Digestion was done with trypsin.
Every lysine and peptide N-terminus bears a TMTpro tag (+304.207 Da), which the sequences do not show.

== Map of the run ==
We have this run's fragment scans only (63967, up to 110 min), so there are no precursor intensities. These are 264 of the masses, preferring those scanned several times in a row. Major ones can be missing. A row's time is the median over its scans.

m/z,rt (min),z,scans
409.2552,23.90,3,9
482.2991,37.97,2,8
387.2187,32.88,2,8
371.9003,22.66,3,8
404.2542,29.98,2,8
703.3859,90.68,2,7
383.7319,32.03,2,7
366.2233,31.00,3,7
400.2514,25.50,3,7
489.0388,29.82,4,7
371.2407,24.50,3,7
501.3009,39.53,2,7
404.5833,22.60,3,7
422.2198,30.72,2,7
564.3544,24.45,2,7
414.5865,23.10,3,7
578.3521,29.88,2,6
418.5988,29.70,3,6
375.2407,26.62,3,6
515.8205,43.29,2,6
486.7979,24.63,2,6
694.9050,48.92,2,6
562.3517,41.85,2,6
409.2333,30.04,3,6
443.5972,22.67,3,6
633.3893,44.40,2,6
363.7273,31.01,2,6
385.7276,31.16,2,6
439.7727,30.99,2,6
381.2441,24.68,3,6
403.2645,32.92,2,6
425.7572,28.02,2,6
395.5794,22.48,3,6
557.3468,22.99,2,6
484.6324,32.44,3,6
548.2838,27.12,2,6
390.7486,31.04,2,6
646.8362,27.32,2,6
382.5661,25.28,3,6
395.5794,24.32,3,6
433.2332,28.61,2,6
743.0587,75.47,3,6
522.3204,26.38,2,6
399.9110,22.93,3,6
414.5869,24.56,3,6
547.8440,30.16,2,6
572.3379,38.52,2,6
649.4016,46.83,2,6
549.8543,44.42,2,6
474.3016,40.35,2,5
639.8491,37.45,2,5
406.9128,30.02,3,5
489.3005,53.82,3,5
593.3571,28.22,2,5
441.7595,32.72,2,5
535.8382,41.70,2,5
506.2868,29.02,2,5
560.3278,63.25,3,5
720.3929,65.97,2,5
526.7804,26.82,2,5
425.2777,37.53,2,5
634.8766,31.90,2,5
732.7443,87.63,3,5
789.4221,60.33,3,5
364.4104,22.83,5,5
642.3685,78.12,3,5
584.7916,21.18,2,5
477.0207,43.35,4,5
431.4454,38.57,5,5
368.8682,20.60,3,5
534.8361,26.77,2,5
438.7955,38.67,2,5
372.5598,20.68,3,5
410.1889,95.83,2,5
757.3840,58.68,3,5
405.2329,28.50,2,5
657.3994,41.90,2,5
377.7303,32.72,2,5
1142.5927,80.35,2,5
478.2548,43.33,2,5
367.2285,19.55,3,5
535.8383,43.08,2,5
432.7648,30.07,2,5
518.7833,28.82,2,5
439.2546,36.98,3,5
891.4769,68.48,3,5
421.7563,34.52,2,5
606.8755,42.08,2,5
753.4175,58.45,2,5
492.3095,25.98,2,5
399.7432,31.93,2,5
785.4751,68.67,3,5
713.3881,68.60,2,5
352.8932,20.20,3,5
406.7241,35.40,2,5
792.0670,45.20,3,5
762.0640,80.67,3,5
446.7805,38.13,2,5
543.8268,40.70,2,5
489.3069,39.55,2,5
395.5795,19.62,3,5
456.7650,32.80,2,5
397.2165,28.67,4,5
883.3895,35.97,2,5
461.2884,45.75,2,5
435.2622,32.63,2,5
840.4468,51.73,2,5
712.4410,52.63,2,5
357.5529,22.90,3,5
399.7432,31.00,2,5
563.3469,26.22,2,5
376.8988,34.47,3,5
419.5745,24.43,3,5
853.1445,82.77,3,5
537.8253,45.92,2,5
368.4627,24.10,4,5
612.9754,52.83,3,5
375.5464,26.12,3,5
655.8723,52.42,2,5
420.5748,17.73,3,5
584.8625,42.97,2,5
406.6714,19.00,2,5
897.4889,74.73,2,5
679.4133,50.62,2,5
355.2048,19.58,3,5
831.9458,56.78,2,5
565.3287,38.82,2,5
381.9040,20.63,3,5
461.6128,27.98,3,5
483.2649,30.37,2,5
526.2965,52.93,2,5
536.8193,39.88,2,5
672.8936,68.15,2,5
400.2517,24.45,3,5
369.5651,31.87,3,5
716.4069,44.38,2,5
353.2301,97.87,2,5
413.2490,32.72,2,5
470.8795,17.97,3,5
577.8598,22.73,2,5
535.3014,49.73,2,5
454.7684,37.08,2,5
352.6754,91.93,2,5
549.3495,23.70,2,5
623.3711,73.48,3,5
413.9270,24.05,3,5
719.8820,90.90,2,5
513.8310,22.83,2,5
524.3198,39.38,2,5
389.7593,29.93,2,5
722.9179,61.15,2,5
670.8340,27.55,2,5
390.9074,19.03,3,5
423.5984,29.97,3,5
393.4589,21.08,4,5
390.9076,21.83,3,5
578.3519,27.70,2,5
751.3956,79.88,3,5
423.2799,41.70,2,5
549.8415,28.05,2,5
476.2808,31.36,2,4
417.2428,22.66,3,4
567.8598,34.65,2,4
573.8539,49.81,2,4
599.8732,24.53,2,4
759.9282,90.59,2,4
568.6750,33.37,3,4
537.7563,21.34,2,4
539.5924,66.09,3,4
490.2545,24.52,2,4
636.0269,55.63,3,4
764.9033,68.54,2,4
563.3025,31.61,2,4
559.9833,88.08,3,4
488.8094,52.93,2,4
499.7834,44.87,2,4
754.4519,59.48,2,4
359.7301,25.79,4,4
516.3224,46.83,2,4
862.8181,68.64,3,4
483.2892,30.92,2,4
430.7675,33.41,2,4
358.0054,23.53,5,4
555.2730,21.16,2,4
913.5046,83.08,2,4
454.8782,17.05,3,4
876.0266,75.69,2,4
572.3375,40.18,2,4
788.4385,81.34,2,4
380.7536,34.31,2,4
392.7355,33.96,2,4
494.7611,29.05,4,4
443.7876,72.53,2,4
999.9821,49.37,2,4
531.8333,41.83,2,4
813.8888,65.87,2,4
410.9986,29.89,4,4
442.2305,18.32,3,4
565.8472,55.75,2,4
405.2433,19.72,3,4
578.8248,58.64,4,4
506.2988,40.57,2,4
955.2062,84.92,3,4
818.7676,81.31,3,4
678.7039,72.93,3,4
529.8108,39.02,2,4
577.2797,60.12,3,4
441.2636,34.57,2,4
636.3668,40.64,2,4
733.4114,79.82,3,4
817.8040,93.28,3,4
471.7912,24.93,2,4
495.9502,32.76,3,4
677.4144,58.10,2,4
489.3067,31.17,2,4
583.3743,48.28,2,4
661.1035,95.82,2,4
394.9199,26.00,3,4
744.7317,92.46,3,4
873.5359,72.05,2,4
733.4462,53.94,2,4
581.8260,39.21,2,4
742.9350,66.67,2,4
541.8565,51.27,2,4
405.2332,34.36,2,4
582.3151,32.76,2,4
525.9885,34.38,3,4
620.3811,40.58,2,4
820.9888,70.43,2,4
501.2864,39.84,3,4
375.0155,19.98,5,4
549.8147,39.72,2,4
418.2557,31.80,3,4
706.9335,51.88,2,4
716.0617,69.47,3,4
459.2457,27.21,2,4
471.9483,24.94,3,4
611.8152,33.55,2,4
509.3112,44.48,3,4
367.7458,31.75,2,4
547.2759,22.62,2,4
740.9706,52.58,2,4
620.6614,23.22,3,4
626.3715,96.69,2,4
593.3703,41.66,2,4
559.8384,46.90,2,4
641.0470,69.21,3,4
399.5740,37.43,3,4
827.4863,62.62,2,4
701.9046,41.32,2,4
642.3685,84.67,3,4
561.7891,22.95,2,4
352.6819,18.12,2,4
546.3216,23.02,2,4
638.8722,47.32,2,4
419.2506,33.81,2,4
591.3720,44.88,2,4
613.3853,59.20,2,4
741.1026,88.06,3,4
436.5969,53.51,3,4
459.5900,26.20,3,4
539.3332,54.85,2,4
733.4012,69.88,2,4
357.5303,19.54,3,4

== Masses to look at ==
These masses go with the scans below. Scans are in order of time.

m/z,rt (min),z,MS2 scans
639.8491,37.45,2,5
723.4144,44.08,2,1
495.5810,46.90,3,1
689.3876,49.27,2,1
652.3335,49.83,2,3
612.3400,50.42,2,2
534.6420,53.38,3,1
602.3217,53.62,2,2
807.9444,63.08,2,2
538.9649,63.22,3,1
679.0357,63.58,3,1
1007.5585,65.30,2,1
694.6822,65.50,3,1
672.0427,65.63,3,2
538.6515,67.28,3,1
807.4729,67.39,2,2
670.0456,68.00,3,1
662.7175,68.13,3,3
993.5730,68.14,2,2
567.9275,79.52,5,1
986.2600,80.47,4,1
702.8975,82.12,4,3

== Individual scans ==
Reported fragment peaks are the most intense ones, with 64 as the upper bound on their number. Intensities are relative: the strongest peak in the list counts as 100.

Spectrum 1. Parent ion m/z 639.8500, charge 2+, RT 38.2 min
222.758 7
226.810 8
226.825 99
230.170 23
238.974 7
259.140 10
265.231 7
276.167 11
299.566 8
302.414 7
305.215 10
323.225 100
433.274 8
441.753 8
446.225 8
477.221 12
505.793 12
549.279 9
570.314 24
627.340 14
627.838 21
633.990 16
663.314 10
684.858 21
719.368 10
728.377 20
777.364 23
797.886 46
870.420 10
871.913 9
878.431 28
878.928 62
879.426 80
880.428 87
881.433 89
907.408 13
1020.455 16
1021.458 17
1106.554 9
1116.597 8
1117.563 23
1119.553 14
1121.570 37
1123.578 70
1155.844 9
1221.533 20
Assignments: no assignments
Top hit: no peptide assigned

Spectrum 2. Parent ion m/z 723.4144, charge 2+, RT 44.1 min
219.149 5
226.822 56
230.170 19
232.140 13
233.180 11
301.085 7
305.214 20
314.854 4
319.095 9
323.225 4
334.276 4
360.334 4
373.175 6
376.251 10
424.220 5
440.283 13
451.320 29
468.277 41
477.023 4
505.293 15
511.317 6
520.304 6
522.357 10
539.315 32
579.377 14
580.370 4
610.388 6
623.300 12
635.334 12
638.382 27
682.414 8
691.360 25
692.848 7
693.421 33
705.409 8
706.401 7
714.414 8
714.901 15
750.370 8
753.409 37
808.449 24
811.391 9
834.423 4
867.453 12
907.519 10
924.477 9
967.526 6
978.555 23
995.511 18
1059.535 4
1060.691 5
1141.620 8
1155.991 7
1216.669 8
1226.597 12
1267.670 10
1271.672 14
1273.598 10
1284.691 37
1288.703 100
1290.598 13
Assignments: [(451.320, "y1"), (522.357, "y2"), (579.377, "y3"), (693.421, "y4"), (808.449, "y5"), (907.519, "y6"), (978.555, "y7"), (468.277, "b1"), (539.315, "b2"), (638.382, "b3"), (753.409, "b4"), (867.453, "b5"), (924.477, "b6"), (995.511, "b7"), (440.283, "a1"), (511.317, "a2"), (610.388, "a3"), (714.414, "precursor-H2O^2"), (714.901, "precursor-NH3^2"), (305.214, "tag ion")]
Top hit: YAVDNGAK
Chance of being right: 99%
Next best: none in contention

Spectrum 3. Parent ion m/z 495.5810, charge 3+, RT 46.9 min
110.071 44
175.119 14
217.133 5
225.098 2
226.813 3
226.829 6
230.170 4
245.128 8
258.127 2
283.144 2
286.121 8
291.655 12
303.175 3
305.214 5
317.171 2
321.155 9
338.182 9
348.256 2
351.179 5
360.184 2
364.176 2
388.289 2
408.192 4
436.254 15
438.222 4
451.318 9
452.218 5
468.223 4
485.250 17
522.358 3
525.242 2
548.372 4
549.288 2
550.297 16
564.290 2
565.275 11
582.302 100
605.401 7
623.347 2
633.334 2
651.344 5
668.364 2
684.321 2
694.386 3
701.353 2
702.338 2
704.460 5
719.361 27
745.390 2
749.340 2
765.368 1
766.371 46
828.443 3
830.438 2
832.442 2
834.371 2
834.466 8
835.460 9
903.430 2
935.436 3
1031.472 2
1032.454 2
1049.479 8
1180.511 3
Assignments: [(175.119, "y1"), (338.182, "y2"), (485.250, "y3"), (582.302, "y4"), (291.655, "y4^2"), (719.361, "y5"), (360.184, "y5^2"), (935.436, "y7"), (468.223, "y7^2"), (1049.479, "y8"), (525.242, "y8^2"), (436.254, "b1"), (550.297, "b2"), (651.344, "b3"), (766.371, "b4"), (903.430, "b5"), (452.218, "b5^2"), (321.155, "y2-NH3"), (564.290, "y4-H2O"), (565.275, "y4-NH3"), (283.144, "y4-NH3^2"), (702.338, "y5-NH3"), (1031.472, "y8-H2O"), (1032.454, "y8-NH3"), (633.334, "b3-H2O"), (749.340, "b4-NH3"), (623.347, "a3"), (217.133, "internal PF-CO"), (245.128, "internal PF"), (408.192, "internal PFY"), (110.071, "Imm-H"), (305.214, "tag ion")]
Top hit: MNTDHPFYR
Chance of being right: 99%
Next best: none in contention

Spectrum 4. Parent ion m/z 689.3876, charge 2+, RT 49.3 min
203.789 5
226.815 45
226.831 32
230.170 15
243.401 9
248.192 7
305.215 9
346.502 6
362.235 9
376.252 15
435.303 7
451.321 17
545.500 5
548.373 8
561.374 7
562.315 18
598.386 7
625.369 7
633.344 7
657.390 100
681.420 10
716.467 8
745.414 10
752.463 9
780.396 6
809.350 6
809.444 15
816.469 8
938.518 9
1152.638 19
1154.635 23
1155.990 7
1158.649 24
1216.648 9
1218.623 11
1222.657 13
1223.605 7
Assignments: [(451.321, "y1"), (598.386, "y2"), (745.414, "y3"), (816.469, "y4"), (376.252, "b1"), (562.315, "b3"), (633.344, "b4"), (780.396, "b5"), (681.420, "y3-CH4SO"), (752.463, "y4-CH4SO"), (657.390, "precursor-CH4SO^2"), (305.215, "tag ion")]
Top hit: AADAM(+15.99)FK
Chance of being right: 98%
Next best: none in contention

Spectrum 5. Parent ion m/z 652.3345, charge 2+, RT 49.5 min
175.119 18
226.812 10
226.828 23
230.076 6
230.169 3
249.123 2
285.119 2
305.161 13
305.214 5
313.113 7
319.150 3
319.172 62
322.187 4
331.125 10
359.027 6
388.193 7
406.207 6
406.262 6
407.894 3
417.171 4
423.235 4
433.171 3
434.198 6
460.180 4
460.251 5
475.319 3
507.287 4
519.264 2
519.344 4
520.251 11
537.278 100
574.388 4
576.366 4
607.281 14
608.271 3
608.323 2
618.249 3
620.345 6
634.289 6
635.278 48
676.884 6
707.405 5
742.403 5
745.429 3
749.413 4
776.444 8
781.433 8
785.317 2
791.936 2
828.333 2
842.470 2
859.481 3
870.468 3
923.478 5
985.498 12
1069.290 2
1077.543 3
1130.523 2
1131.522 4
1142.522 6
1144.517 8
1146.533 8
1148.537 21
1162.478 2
Assignments: [(175.119, "y1"), (319.172, "y3"), (434.198, "y4"), (785.317, "y7"), (406.262, "b1"), (519.344, "b2"), (576.366, "b3"), (707.405, "b4"), (870.468, "b5"), (985.498, "b6"), (417.171, "y4-NH3"), (842.470, "a5"), (305.214, "tag ion")]
Top hit: TLGMYN(+0.98)SGR
Chance of being right: 99%
Next best: none in contention

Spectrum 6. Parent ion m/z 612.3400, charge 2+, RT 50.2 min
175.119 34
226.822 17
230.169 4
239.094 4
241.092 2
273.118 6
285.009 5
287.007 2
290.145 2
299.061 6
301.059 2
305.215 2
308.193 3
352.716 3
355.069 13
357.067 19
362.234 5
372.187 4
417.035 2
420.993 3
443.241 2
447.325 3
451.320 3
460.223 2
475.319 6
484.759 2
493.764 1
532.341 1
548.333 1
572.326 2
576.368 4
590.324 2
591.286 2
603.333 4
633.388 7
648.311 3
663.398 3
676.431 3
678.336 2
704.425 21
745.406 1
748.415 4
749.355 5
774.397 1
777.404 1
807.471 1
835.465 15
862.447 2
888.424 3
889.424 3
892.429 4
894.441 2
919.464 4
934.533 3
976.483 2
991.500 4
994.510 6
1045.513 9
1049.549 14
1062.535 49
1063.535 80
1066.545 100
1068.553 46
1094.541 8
Assignments: [(175.119, "y1"), (290.145, "y2"), (591.286, "y5"), (648.311, "y6"), (749.355, "y7"), (862.447, "y8"), (362.234, "b1"), (475.319, "b2"), (576.368, "b3"), (633.388, "b4"), (704.425, "b5"), (835.465, "b6"), (934.533, "b7"), (273.118, "y2-NH3"), (372.187, "y3-NH3"), (447.325, "a2"), (676.431, "a5"), (807.471, "a6"), (603.333, "precursor-H2O^2"), (305.215, "tag ion")]
Top hit: GITGAMVDR
Chance of being right: 99%
Next best: none in contention

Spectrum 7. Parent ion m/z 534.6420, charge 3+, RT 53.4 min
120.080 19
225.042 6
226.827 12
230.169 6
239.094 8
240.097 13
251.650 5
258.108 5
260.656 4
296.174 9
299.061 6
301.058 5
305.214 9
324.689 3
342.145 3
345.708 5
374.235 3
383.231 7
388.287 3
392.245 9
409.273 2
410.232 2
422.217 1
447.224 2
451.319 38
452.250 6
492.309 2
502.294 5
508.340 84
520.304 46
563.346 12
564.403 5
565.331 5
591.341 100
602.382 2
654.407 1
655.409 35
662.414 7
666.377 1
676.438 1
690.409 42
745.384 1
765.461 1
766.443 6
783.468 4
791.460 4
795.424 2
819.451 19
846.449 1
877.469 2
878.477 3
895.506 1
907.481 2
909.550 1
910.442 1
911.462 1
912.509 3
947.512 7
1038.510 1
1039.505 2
Assignments: [(451.319, "y1"), (508.340, "y2"), (655.409, "y3"), (783.468, "y4"), (912.509, "y5"), (392.245, "b1"), (520.304, "b2"), (591.341, "b3"), (690.409, "b4"), (819.451, "b5"), (947.512, "b6"), (765.461, "y4-H2O"), (766.443, "y4-NH3"), (502.294, "b2-H2O"), (492.309, "a2"), (563.346, "a3"), (662.414, "a4"), (791.460, "a5"), (240.097, "internal EQ-H2O"), (258.108, "internal EQ"), (120.080, "Imm-F"), (305.214, "tag ion")]
Top hit: SQAVEQFGK
Chance of being right: 99%
Next best: none in contention

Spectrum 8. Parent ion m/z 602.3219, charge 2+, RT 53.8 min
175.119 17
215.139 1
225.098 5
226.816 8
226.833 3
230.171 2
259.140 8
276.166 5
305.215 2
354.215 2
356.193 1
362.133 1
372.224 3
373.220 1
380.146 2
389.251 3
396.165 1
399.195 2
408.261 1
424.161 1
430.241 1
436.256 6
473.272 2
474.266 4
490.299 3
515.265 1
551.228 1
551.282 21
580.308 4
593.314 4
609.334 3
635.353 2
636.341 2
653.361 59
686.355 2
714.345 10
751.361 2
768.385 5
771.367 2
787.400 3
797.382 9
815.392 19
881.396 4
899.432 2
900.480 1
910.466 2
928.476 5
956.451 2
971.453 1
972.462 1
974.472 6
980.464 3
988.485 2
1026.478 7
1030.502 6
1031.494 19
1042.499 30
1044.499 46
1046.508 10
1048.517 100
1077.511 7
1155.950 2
Assignments: [(175.119, "y1"), (276.166, "y2"), (389.251, "y3"), (490.299, "y4"), (653.361, "y5"), (768.385, "y6"), (436.256, "b1"), (551.282, "b2"), (714.345, "b3"), (815.392, "b4"), (928.476, "b5"), (259.140, "y2-NH3"), (372.224, "y3-NH3"), (473.272, "y4-NH3"), (635.353, "y5-H2O"), (751.361, "y6-NH3"), (797.382, "b4-H2O"), (910.466, "b5-H2O"), (408.261, "a1"), (686.355, "a3"), (787.400, "a4"), (900.480, "a5"), (593.314, "precursor-H2O^2"), (362.133, "internal DYT-H2O"), (380.146, "internal DYT"), (305.215, "tag ion")]
Top hit: MDYTLTR
Chance of being right: 99%
Next best: none in contention

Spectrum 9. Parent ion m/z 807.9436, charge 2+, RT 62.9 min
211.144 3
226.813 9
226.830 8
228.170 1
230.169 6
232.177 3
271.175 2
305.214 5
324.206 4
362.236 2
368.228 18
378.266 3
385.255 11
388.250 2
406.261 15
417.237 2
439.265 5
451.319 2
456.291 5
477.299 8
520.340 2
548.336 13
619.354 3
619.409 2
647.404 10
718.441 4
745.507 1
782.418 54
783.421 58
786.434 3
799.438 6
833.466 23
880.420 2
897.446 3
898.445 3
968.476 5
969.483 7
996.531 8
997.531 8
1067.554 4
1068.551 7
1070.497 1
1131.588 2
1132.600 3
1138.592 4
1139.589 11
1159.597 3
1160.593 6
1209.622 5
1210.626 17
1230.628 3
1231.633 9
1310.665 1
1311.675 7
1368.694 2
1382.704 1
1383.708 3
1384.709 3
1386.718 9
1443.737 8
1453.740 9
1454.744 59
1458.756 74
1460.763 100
Assignments: [(385.255, "y3"), (456.291, "y4"), (619.354, "y5"), (782.418, "y6"), (897.446, "y7"), (968.476, "y8"), (1067.554, "y9"), (1138.592, "y10"), (1209.622, "y11"), (406.261, "b1"), (477.299, "b2"), (548.336, "b3"), (647.404, "b4"), (718.441, "b5"), (833.466, "b6"), (996.531, "b7"), (1159.597, "b8"), (1230.628, "b9"), (271.175, "y2-NH3"), (368.228, "y3-NH3"), (439.265, "y4-NH3"), (880.420, "y7-NH3"), (378.266, "a1"), (520.340, "a3"), (619.409, "a4"), (305.214, "tag ion"), (997.531, "b7 M+1")]
Top hit: TAAVADYYAPIR
Chance of being right: 99%
Next best: none in contention

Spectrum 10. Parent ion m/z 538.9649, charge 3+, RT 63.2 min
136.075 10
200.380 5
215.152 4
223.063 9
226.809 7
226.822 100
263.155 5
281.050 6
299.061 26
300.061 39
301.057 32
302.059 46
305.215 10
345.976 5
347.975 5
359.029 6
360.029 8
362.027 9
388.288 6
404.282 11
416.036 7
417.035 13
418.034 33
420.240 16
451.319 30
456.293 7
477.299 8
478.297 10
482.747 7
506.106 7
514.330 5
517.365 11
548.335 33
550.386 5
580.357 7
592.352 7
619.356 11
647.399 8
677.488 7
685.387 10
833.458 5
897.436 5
The same neutral mass as scan 9, in a different charge state and at about the same time. Recurring here: scan 9's b2, b3, b4, b6, y4, y5 and y7.
Assignments: [(456.293, "y4"), (619.356, "y5"), (897.436, "y7"), (477.299, "b2"), (548.335, "b3"), (647.399, "b4"), (833.458, "b6"), (136.075, "Imm-Y"), (305.215, "tag ion")]
Top hit: TAAVADYYAPIR
Chance of being right: 90%
Next best: none in contention

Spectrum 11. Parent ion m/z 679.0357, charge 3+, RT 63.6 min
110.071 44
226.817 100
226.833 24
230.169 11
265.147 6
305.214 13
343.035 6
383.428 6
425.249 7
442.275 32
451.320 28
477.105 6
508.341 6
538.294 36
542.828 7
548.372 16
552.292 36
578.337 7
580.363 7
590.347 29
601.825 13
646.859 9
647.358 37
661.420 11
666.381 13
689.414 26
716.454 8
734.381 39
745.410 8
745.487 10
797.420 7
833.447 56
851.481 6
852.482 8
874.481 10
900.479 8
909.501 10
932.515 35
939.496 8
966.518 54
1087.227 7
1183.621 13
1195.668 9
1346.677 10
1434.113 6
Assignments: [(442.275, "y4"), (734.381, "y6"), (833.447, "y7"), (932.515, "y8"), (1183.621, "y11"), (1346.677, "y12"), (590.347, "b3"), (689.414, "b4"), (852.482, "b5"), (909.501, "b6"), (966.518, "b7"), (552.292, "b8^2"), (601.825, "b9^2"), (797.420, "b12^2"), (425.249, "y4-NH3"), (661.420, "a4"), (110.071, "Imm-H"), (305.214, "tag ion")]
Top hit: GLN(+0.98)VYGGHVVYEPVAR
Chance of being right: 95%
Next best: none in contention

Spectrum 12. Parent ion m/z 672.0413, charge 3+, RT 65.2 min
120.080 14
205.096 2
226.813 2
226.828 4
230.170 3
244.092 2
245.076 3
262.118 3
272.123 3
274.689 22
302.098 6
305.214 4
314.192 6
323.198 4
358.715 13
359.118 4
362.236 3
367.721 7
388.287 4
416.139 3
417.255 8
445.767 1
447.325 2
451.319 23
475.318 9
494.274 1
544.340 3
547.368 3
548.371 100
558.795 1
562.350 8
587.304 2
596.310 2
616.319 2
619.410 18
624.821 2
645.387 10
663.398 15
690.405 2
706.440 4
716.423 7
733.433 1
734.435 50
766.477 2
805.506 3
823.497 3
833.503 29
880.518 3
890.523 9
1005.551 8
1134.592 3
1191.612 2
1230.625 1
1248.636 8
Assignments: [(451.319, "y1"), (548.371, "y2"), (274.689, "y2^2"), (619.410, "y3"), (766.477, "y4"), (823.497, "y5"), (880.518, "y6"), (362.236, "b1"), (475.318, "b2"), (562.350, "b3"), (663.398, "b4"), (734.435, "b5"), (833.503, "b6"), (890.523, "b7"), (1005.551, "b8"), (1134.592, "b9"), (1191.612, "b10"), (1248.636, "b11"), (544.340, "b3-H2O"), (645.387, "b4-H2O"), (716.423, "b5-H2O"), (1230.625, "b11-H2O"), (447.325, "a2"), (706.440, "a5"), (805.506, "a6"), (205.096, "internal GF"), (244.092, "internal EGG"), (245.076, "internal DE"), (262.118, "internal GGF"), (272.123, "internal VGD"), (302.098, "internal GDE"), (359.118, "internal GDEG"), (120.080, "Imm-F"), (305.214, "tag ion")]
Top hit: GLSTAVGDEGGFAPK
Chance of being right: 99%
Next best: none in contention

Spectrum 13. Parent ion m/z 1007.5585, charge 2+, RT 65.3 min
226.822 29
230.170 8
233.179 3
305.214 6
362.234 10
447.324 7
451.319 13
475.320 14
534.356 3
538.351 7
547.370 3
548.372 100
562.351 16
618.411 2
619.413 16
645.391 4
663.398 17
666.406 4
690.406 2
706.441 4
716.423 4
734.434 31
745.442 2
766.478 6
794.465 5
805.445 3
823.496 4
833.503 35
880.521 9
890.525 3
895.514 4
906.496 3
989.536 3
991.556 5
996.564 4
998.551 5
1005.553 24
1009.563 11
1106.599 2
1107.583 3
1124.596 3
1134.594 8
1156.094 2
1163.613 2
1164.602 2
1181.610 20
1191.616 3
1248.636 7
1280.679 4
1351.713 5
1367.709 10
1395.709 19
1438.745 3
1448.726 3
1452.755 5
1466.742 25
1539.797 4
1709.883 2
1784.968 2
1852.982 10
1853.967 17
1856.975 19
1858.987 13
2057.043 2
The same neutral mass as scan 12, in a different charge state and at about the same time. Shared peaks include scan 12's b10, b11, y1, y2, y3, y4, y5 and y6.
Assignments: [(451.319, "y1"), (548.372, "y2"), (619.413, "y3"), (766.478, "y4"), (823.496, "y5"), (880.521, "y6"), (1009.563, "y7"), (1124.596, "y8"), (1181.610, "y9"), (1280.679, "y10"), (1351.713, "y11"), (1452.755, "y12"), (1539.797, "y13"), (362.234, "b1"), (475.320, "b2"), (562.351, "b3"), (663.398, "b4"), (734.434, "b5"), (833.503, "b6"), (890.525, "b7"), (1005.553, "b8"), (1134.594, "b9"), (1191.616, "b10"), (1248.636, "b11"), (1395.709, "b12"), (1466.742, "b13"), (991.556, "y7-H2O"), (645.391, "b4-H2O"), (716.423, "b5-H2O"), (1448.726, "b13-H2O"), (447.324, "a2"), (534.356, "a3"), (706.441, "a5"), (1106.599, "a9"), (1163.613, "a10"), (1367.709, "a12"), (1438.745, "a13"), (998.551, "precursor-H2O^2"), (305.214, "tag ion")]
Top hit: GLSTAVGDEGGFAPK
Chance of being right: 99%
Next best: none in contention

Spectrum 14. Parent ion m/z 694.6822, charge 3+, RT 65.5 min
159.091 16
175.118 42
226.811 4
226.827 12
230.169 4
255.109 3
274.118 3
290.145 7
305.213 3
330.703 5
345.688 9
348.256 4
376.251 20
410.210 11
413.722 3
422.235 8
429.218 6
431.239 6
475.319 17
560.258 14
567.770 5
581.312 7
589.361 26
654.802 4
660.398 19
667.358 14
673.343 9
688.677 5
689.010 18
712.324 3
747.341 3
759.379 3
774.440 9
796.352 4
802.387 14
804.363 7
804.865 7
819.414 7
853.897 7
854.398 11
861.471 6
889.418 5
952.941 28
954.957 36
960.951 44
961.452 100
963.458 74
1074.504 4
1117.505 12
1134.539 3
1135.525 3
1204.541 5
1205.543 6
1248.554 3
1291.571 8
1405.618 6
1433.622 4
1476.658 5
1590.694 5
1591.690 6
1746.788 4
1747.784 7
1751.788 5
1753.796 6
Assignments: [(175.118, "y1"), (290.145, "y2"), (345.688, "y5^2"), (819.414, "y6"), (410.210, "y6^2"), (1134.539, "y8"), (567.770, "y8^2"), (654.802, "y10^2"), (747.341, "y12^2"), (804.363, "y13^2"), (853.897, "y14^2"), (376.251, "b1"), (475.319, "b2"), (589.361, "b3"), (660.398, "b4"), (774.440, "b5"), (861.471, "b6"), (429.218, "y3-NH3"), (560.258, "y4-NH3"), (673.343, "y5-NH3"), (802.387, "y6-NH3"), (1117.505, "y8-NH3"), (1204.541, "y9-NH3"), (1291.571, "y10-NH3"), (1405.618, "y11-NH3"), (1476.658, "y12-NH3"), (1590.694, "y13-NH3"), (348.256, "a1"), (688.677, "precursor-H2O^3"), (689.010, "precursor-NH3^3"), (274.118, "internal SW"), (159.091, "Imm-W"), (305.213, "tag ion"), (804.865, "y13^2 M+1"), (854.398, "y14^2 M+1"), (1205.543, "y9-NH3 M+1"), (1591.690, "y13-NH3 M+1")]
Top hit: AVNANSSWEEIMRDR
Chance of being right: 99%
Next best: none in contention

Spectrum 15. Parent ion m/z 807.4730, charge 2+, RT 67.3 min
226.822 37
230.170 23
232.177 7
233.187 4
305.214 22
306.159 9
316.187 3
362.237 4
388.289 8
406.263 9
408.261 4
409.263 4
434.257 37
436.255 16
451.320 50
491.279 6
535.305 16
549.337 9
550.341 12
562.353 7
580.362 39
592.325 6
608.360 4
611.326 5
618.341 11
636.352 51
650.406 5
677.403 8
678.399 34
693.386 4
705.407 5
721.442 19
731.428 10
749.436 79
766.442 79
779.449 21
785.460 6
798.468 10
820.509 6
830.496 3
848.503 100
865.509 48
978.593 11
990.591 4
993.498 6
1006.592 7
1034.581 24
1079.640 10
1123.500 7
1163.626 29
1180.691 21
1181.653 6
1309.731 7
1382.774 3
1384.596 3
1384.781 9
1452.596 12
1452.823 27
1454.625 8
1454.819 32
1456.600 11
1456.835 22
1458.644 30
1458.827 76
Assignments: [(451.320, "y1"), (580.362, "y2"), (766.442, "y3"), (865.509, "y4"), (978.593, "y5"), (1079.640, "y6"), (1180.691, "y7"), (434.257, "b1"), (535.305, "b2"), (636.352, "b3"), (749.436, "b4"), (848.503, "b5"), (1034.581, "b6"), (1163.626, "b7"), (562.353, "y2-H2O"), (618.341, "b3-H2O"), (731.428, "b4-H2O"), (830.496, "b5-H2O"), (406.263, "a1"), (608.360, "a3"), (721.442, "a4"), (820.509, "a5"), (1006.592, "a6"), (798.468, "precursor-H2O^2"), (316.187, "internal TTI"), (305.214, "tag ion")]
Top hit: ETTIVWEK
Chance of being right: 99%
Next best: none in contention

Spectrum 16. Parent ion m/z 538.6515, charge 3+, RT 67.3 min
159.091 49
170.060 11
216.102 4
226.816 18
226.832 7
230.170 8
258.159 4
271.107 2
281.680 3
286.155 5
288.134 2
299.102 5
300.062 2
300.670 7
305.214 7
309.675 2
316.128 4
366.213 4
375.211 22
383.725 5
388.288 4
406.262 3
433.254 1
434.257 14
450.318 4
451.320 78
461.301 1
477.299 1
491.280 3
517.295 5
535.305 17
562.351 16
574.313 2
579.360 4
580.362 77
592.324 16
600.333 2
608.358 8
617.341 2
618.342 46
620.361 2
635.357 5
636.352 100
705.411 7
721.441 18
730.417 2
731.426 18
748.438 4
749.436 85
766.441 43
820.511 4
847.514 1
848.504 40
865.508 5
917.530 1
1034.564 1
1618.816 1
The same neutral mass as scan 15, at another charge and at about the same time. The peaks in common include that scan's b2, b3, b4, b5, y1, y2, y3 and y4.
Assignments: [(451.320, "y1"), (580.362, "y2"), (766.441, "y3"), (383.725, "y3^2"), (865.508, "y4"), (433.254, "y4^2"), (434.257, "b1"), (535.305, "b2"), (636.352, "b3"), (749.436, "b4"), (848.504, "b5"), (562.351, "y2-H2O"), (281.680, "y2-H2O^2"), (375.211, "y3-NH3^2"), (517.295, "b2-H2O"), (618.342, "b3-H2O"), (731.426, "b4-H2O"), (406.262, "a1"), (608.358, "a3"), (721.441, "a4"), (820.511, "a5"), (258.159, "internal VW-CO"), (286.155, "internal VW"), (288.134, "internal WE-CO"), (316.128, "internal WE"), (159.091, "Imm-W"), (305.214, "tag ion")]
Top hit: ETTIVWEK
Chance of being right: 99%
Next best: none in contention

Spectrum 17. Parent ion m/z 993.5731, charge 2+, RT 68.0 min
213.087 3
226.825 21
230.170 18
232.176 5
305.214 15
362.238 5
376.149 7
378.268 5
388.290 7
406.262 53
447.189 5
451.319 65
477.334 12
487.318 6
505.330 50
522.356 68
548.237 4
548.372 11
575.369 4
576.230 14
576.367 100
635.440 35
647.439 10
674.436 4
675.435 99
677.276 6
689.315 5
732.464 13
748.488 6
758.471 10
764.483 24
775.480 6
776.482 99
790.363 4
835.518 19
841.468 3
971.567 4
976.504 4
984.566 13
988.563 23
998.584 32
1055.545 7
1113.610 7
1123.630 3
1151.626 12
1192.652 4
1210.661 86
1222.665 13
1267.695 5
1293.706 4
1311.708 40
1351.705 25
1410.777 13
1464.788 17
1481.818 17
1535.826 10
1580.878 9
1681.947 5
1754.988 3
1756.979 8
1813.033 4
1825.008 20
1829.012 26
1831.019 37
Assignments: [(451.319, "y1"), (522.356, "y2"), (635.440, "y3"), (764.483, "y4"), (835.518, "y5"), (998.584, "y6"), (1113.610, "y7"), (1210.661, "y8"), (1311.708, "y9"), (1410.777, "y10"), (1481.818, "y11"), (1580.878, "y12"), (406.262, "b1"), (505.330, "b2"), (576.367, "b3"), (675.435, "b4"), (776.482, "b5"), (988.563, "b7"), (1151.626, "b8"), (1222.665, "b9"), (1351.705, "b10"), (1464.788, "b11"), (1535.826, "b12"), (1192.652, "y8-H2O"), (1293.706, "y9-H2O"), (487.318, "b2-H2O"), (758.471, "b5-H2O"), (378.268, "a1"), (477.334, "a2"), (548.372, "a3"), (647.439, "a4"), (748.488, "a5"), (1123.630, "a8"), (984.566, "precursor-H2O^2"), (213.087, "internal PD"), (376.149, "internal PDY"), (447.189, "internal PDYA"), (576.230, "internal PDYAE"), (689.315, "internal PDYAEI"), (305.214, "tag ion")]
Top hit: TVAVTPDYAEIAK
Chance of being right: 99%
Next best: none in contention

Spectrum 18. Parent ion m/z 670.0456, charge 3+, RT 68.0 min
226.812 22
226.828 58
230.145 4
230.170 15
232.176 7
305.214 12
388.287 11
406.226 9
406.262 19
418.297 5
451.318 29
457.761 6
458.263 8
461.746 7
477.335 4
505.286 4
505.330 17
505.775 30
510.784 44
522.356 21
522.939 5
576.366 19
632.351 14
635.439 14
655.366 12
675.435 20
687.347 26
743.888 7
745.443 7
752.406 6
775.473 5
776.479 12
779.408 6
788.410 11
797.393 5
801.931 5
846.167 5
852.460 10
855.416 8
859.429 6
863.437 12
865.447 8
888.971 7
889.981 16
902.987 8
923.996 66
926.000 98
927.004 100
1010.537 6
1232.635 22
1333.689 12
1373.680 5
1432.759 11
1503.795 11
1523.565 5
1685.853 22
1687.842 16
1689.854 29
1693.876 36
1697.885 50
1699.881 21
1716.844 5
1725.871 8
Against scan 17, the neutral mass is about 21.98 Da heavier. Shared peaks include scan 17's b1, b2, b3, b4, b5, y1, y2 and y3. Moved by the same mass: that scan's b7 to 1010.537, b10 to 1373.680, y8 to 1232.635, y9 to 1333.689, y10 to 1432.759.
Assignments: [(451.318, "y1"), (522.356, "y2"), (635.439, "y3"), (1232.635, "y8"), (1333.689, "y9"), (1432.759, "y10"), (1503.795, "y11"), (752.406, "y11^2"), (801.931, "y12^2"), (406.262, "b1"), (505.330, "b2"), (576.366, "b3"), (675.435, "b4"), (776.479, "b5"), (1010.537, "b7"), (1373.680, "b10"), (743.888, "y11-NH3^2"), (477.335, "a2"), (305.214, "tag ion")]
Top hit: TVAVTPDYAEIAK with a sodium ion in place of a proton (+21.982 Da); the site is not settled
Chance of being right: 90%
Next best: none in contention

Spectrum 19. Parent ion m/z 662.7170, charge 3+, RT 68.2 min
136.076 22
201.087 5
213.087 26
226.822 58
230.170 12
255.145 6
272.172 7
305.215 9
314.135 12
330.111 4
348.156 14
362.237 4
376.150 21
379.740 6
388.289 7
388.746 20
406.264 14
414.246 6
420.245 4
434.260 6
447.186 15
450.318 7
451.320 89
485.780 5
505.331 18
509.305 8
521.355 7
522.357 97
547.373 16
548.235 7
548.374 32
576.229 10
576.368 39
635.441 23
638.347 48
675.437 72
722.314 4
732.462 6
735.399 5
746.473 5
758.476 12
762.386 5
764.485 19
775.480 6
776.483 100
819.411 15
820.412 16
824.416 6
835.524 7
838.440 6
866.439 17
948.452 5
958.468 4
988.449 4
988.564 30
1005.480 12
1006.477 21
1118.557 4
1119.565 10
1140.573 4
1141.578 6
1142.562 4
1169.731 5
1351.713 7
Same neutral mass as scan 17, in a different charge state and at about the same time. Shared peaks include scan 17's b5, b7, b10, y1, y2, y3, y4 and y5.
Assignments: [(451.320, "y1"), (522.357, "y2"), (635.441, "y3"), (764.485, "y4"), (835.524, "y5"), (406.264, "b1"), (505.331, "b2"), (576.368, "b3"), (675.437, "b4"), (776.483, "b5"), (988.564, "b7"), (1351.713, "b10"), (746.473, "y4-H2O"), (758.476, "b5-H2O"), (548.374, "a3"), (201.087, "internal AE"), (213.087, "internal PD"), (314.135, "internal TPD"), (376.150, "internal PDY"), (447.186, "internal PDYA"), (576.229, "internal PDYAE"), (136.076, "Imm-Y"), (305.215, "tag ion")]
Top hit: TVAVTPDYAEIAK
Chance of being right: 99%
Next best: none in contention

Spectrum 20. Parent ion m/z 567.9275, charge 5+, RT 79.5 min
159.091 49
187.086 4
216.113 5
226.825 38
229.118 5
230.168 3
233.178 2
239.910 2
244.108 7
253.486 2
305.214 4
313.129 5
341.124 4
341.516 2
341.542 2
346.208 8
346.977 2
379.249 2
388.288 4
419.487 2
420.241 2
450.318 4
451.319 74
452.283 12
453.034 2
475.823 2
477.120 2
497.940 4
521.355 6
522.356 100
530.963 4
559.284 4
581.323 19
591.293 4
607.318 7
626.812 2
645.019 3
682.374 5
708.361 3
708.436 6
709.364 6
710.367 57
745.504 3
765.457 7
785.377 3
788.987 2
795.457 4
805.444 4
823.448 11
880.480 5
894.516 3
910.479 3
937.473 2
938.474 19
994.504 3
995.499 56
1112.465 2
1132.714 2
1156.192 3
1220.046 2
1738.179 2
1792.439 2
Assignments: no assignments
Top hit: no peptide assigned
A peptide near this m/z would explain some peaks: FEELDGWAK, 3+, precursor 568.31. Ions: y1 451.319, y2 522.356, b2 581.323, y3 708.436, b3 710.367, y4 765.457, b4 823.448, y5 880.480, b5 938.474, b6 995.499

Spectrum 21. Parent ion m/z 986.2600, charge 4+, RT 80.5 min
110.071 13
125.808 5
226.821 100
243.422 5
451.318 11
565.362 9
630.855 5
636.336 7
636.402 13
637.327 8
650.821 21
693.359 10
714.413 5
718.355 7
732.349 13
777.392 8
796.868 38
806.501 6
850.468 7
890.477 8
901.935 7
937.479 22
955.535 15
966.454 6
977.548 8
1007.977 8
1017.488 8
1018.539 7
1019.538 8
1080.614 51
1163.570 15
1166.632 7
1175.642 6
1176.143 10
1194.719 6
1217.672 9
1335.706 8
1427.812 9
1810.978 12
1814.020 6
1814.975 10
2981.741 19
Assignments: [(1080.614, "y10"), (1217.672, "y11"), (1427.812, "y13"), (714.413, "y13^2"), (850.468, "y16^2"), (955.535, "y18^2"), (1175.642, "y22^2"), (636.336, "b3"), (693.359, "b4"), (937.479, "b6"), (1163.570, "b8"), (650.821, "b9^2"), (732.349, "b10^2"), (796.868, "b11^2"), (901.935, "b13^2"), (966.454, "b14^2"), (1166.632, "y22-H2O^2"), (1007.977, "b15-H2O^2"), (110.071, "Imm-H"), (1176.143, "y22^2 M+1")]
Top hit: MAEGPFPEHYEPIETPLGTNPLHPNVVSNPVVR
Chance of being right: 90%
Next best: none in contention
Probable second peptide in the scan: DLEDLQFGIANK, 2+, precursor 986.06. Ions: y1 451.318, y2 565.362, y3 636.402, b4 777.392, y5 806.501, b5 890.477, b6 1018.539, y8 1194.719, b9 1335.706

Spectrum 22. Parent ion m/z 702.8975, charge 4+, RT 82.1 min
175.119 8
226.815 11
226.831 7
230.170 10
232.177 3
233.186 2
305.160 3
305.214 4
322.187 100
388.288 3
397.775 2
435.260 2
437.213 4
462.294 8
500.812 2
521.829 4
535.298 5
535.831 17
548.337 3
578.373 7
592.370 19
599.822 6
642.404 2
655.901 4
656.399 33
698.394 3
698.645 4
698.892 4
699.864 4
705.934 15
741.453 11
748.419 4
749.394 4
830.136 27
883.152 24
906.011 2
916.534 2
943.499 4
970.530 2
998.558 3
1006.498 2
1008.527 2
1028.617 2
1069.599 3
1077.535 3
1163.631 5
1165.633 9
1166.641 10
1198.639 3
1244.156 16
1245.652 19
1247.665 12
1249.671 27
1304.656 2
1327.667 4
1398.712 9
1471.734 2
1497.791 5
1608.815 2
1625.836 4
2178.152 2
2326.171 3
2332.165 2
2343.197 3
Assignments: [(175.119, "y1"), (322.187, "y2"), (437.213, "y3"), (435.260, "y4^2"), (998.558, "y5"), (1069.599, "y6"), (535.298, "y6^2"), (1198.639, "y7"), (599.822, "y7^2"), (1327.667, "y8"), (1398.712, "y9"), (699.864, "y9^2"), (1497.791, "y10"), (749.394, "y10^2"), (1625.836, "y11"), (943.499, "y13^2"), (397.775, "b2^2"), (462.294, "b3^2"), (535.831, "b4^2"), (592.370, "b5^2"), (656.399, "b6^2"), (705.934, "b7^2"), (741.453, "b8^2"), (906.011, "b11^2"), (970.530, "b12^2"), (305.160, "y2-NH3"), (1608.815, "y11-NH3"), (698.394, "precursor-H2O^4"), (698.645, "precursor-NH3^4"), (548.337, "internal KD"), (748.419, "internal AEKD"), (305.214, "tag ion"), (698.892, "precursor-NH3^4 M+1")]
Top hit: GKEFIQVAEEAEKDFR
Chance of being right: 99%
Next best: none in contention

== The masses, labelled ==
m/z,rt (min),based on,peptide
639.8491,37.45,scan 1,unknown
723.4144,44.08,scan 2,YAVDNGAK
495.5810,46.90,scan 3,MNTDHPFYR
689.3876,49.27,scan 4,AADAM(+15.99)FK
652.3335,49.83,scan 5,TLGMYN(+0.98)SGR
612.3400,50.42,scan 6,GITGAMVDR
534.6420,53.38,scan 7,SQAVEQFGK
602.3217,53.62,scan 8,MDYTLTR
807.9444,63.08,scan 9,TAAVADYYAPIR
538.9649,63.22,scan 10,TAAVADYYAPIR
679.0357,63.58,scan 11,GLN(+0.98)VYGGHVVYEPVAR
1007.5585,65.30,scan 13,GLSTAVGDEGGFAPK
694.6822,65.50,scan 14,AVNANSSWEEIMRDR
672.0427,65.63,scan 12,GLSTAVGDEGGFAPK
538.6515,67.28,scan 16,ETTIVWEK
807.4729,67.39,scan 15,ETTIVWEK
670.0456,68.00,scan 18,TVAVTPDYAEIAK + a sodium ion in place of a proton (+21.982 Da) (site open)
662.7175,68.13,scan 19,TVAVTPDYAEIAK
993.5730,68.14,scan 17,TVAVTPDYAEIAK
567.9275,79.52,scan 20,unknown
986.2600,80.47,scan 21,MAEGPFPEHYEPIETPLGTNPLHPNVVSNPVVR
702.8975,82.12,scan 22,GKEFIQVAEEAEKDFR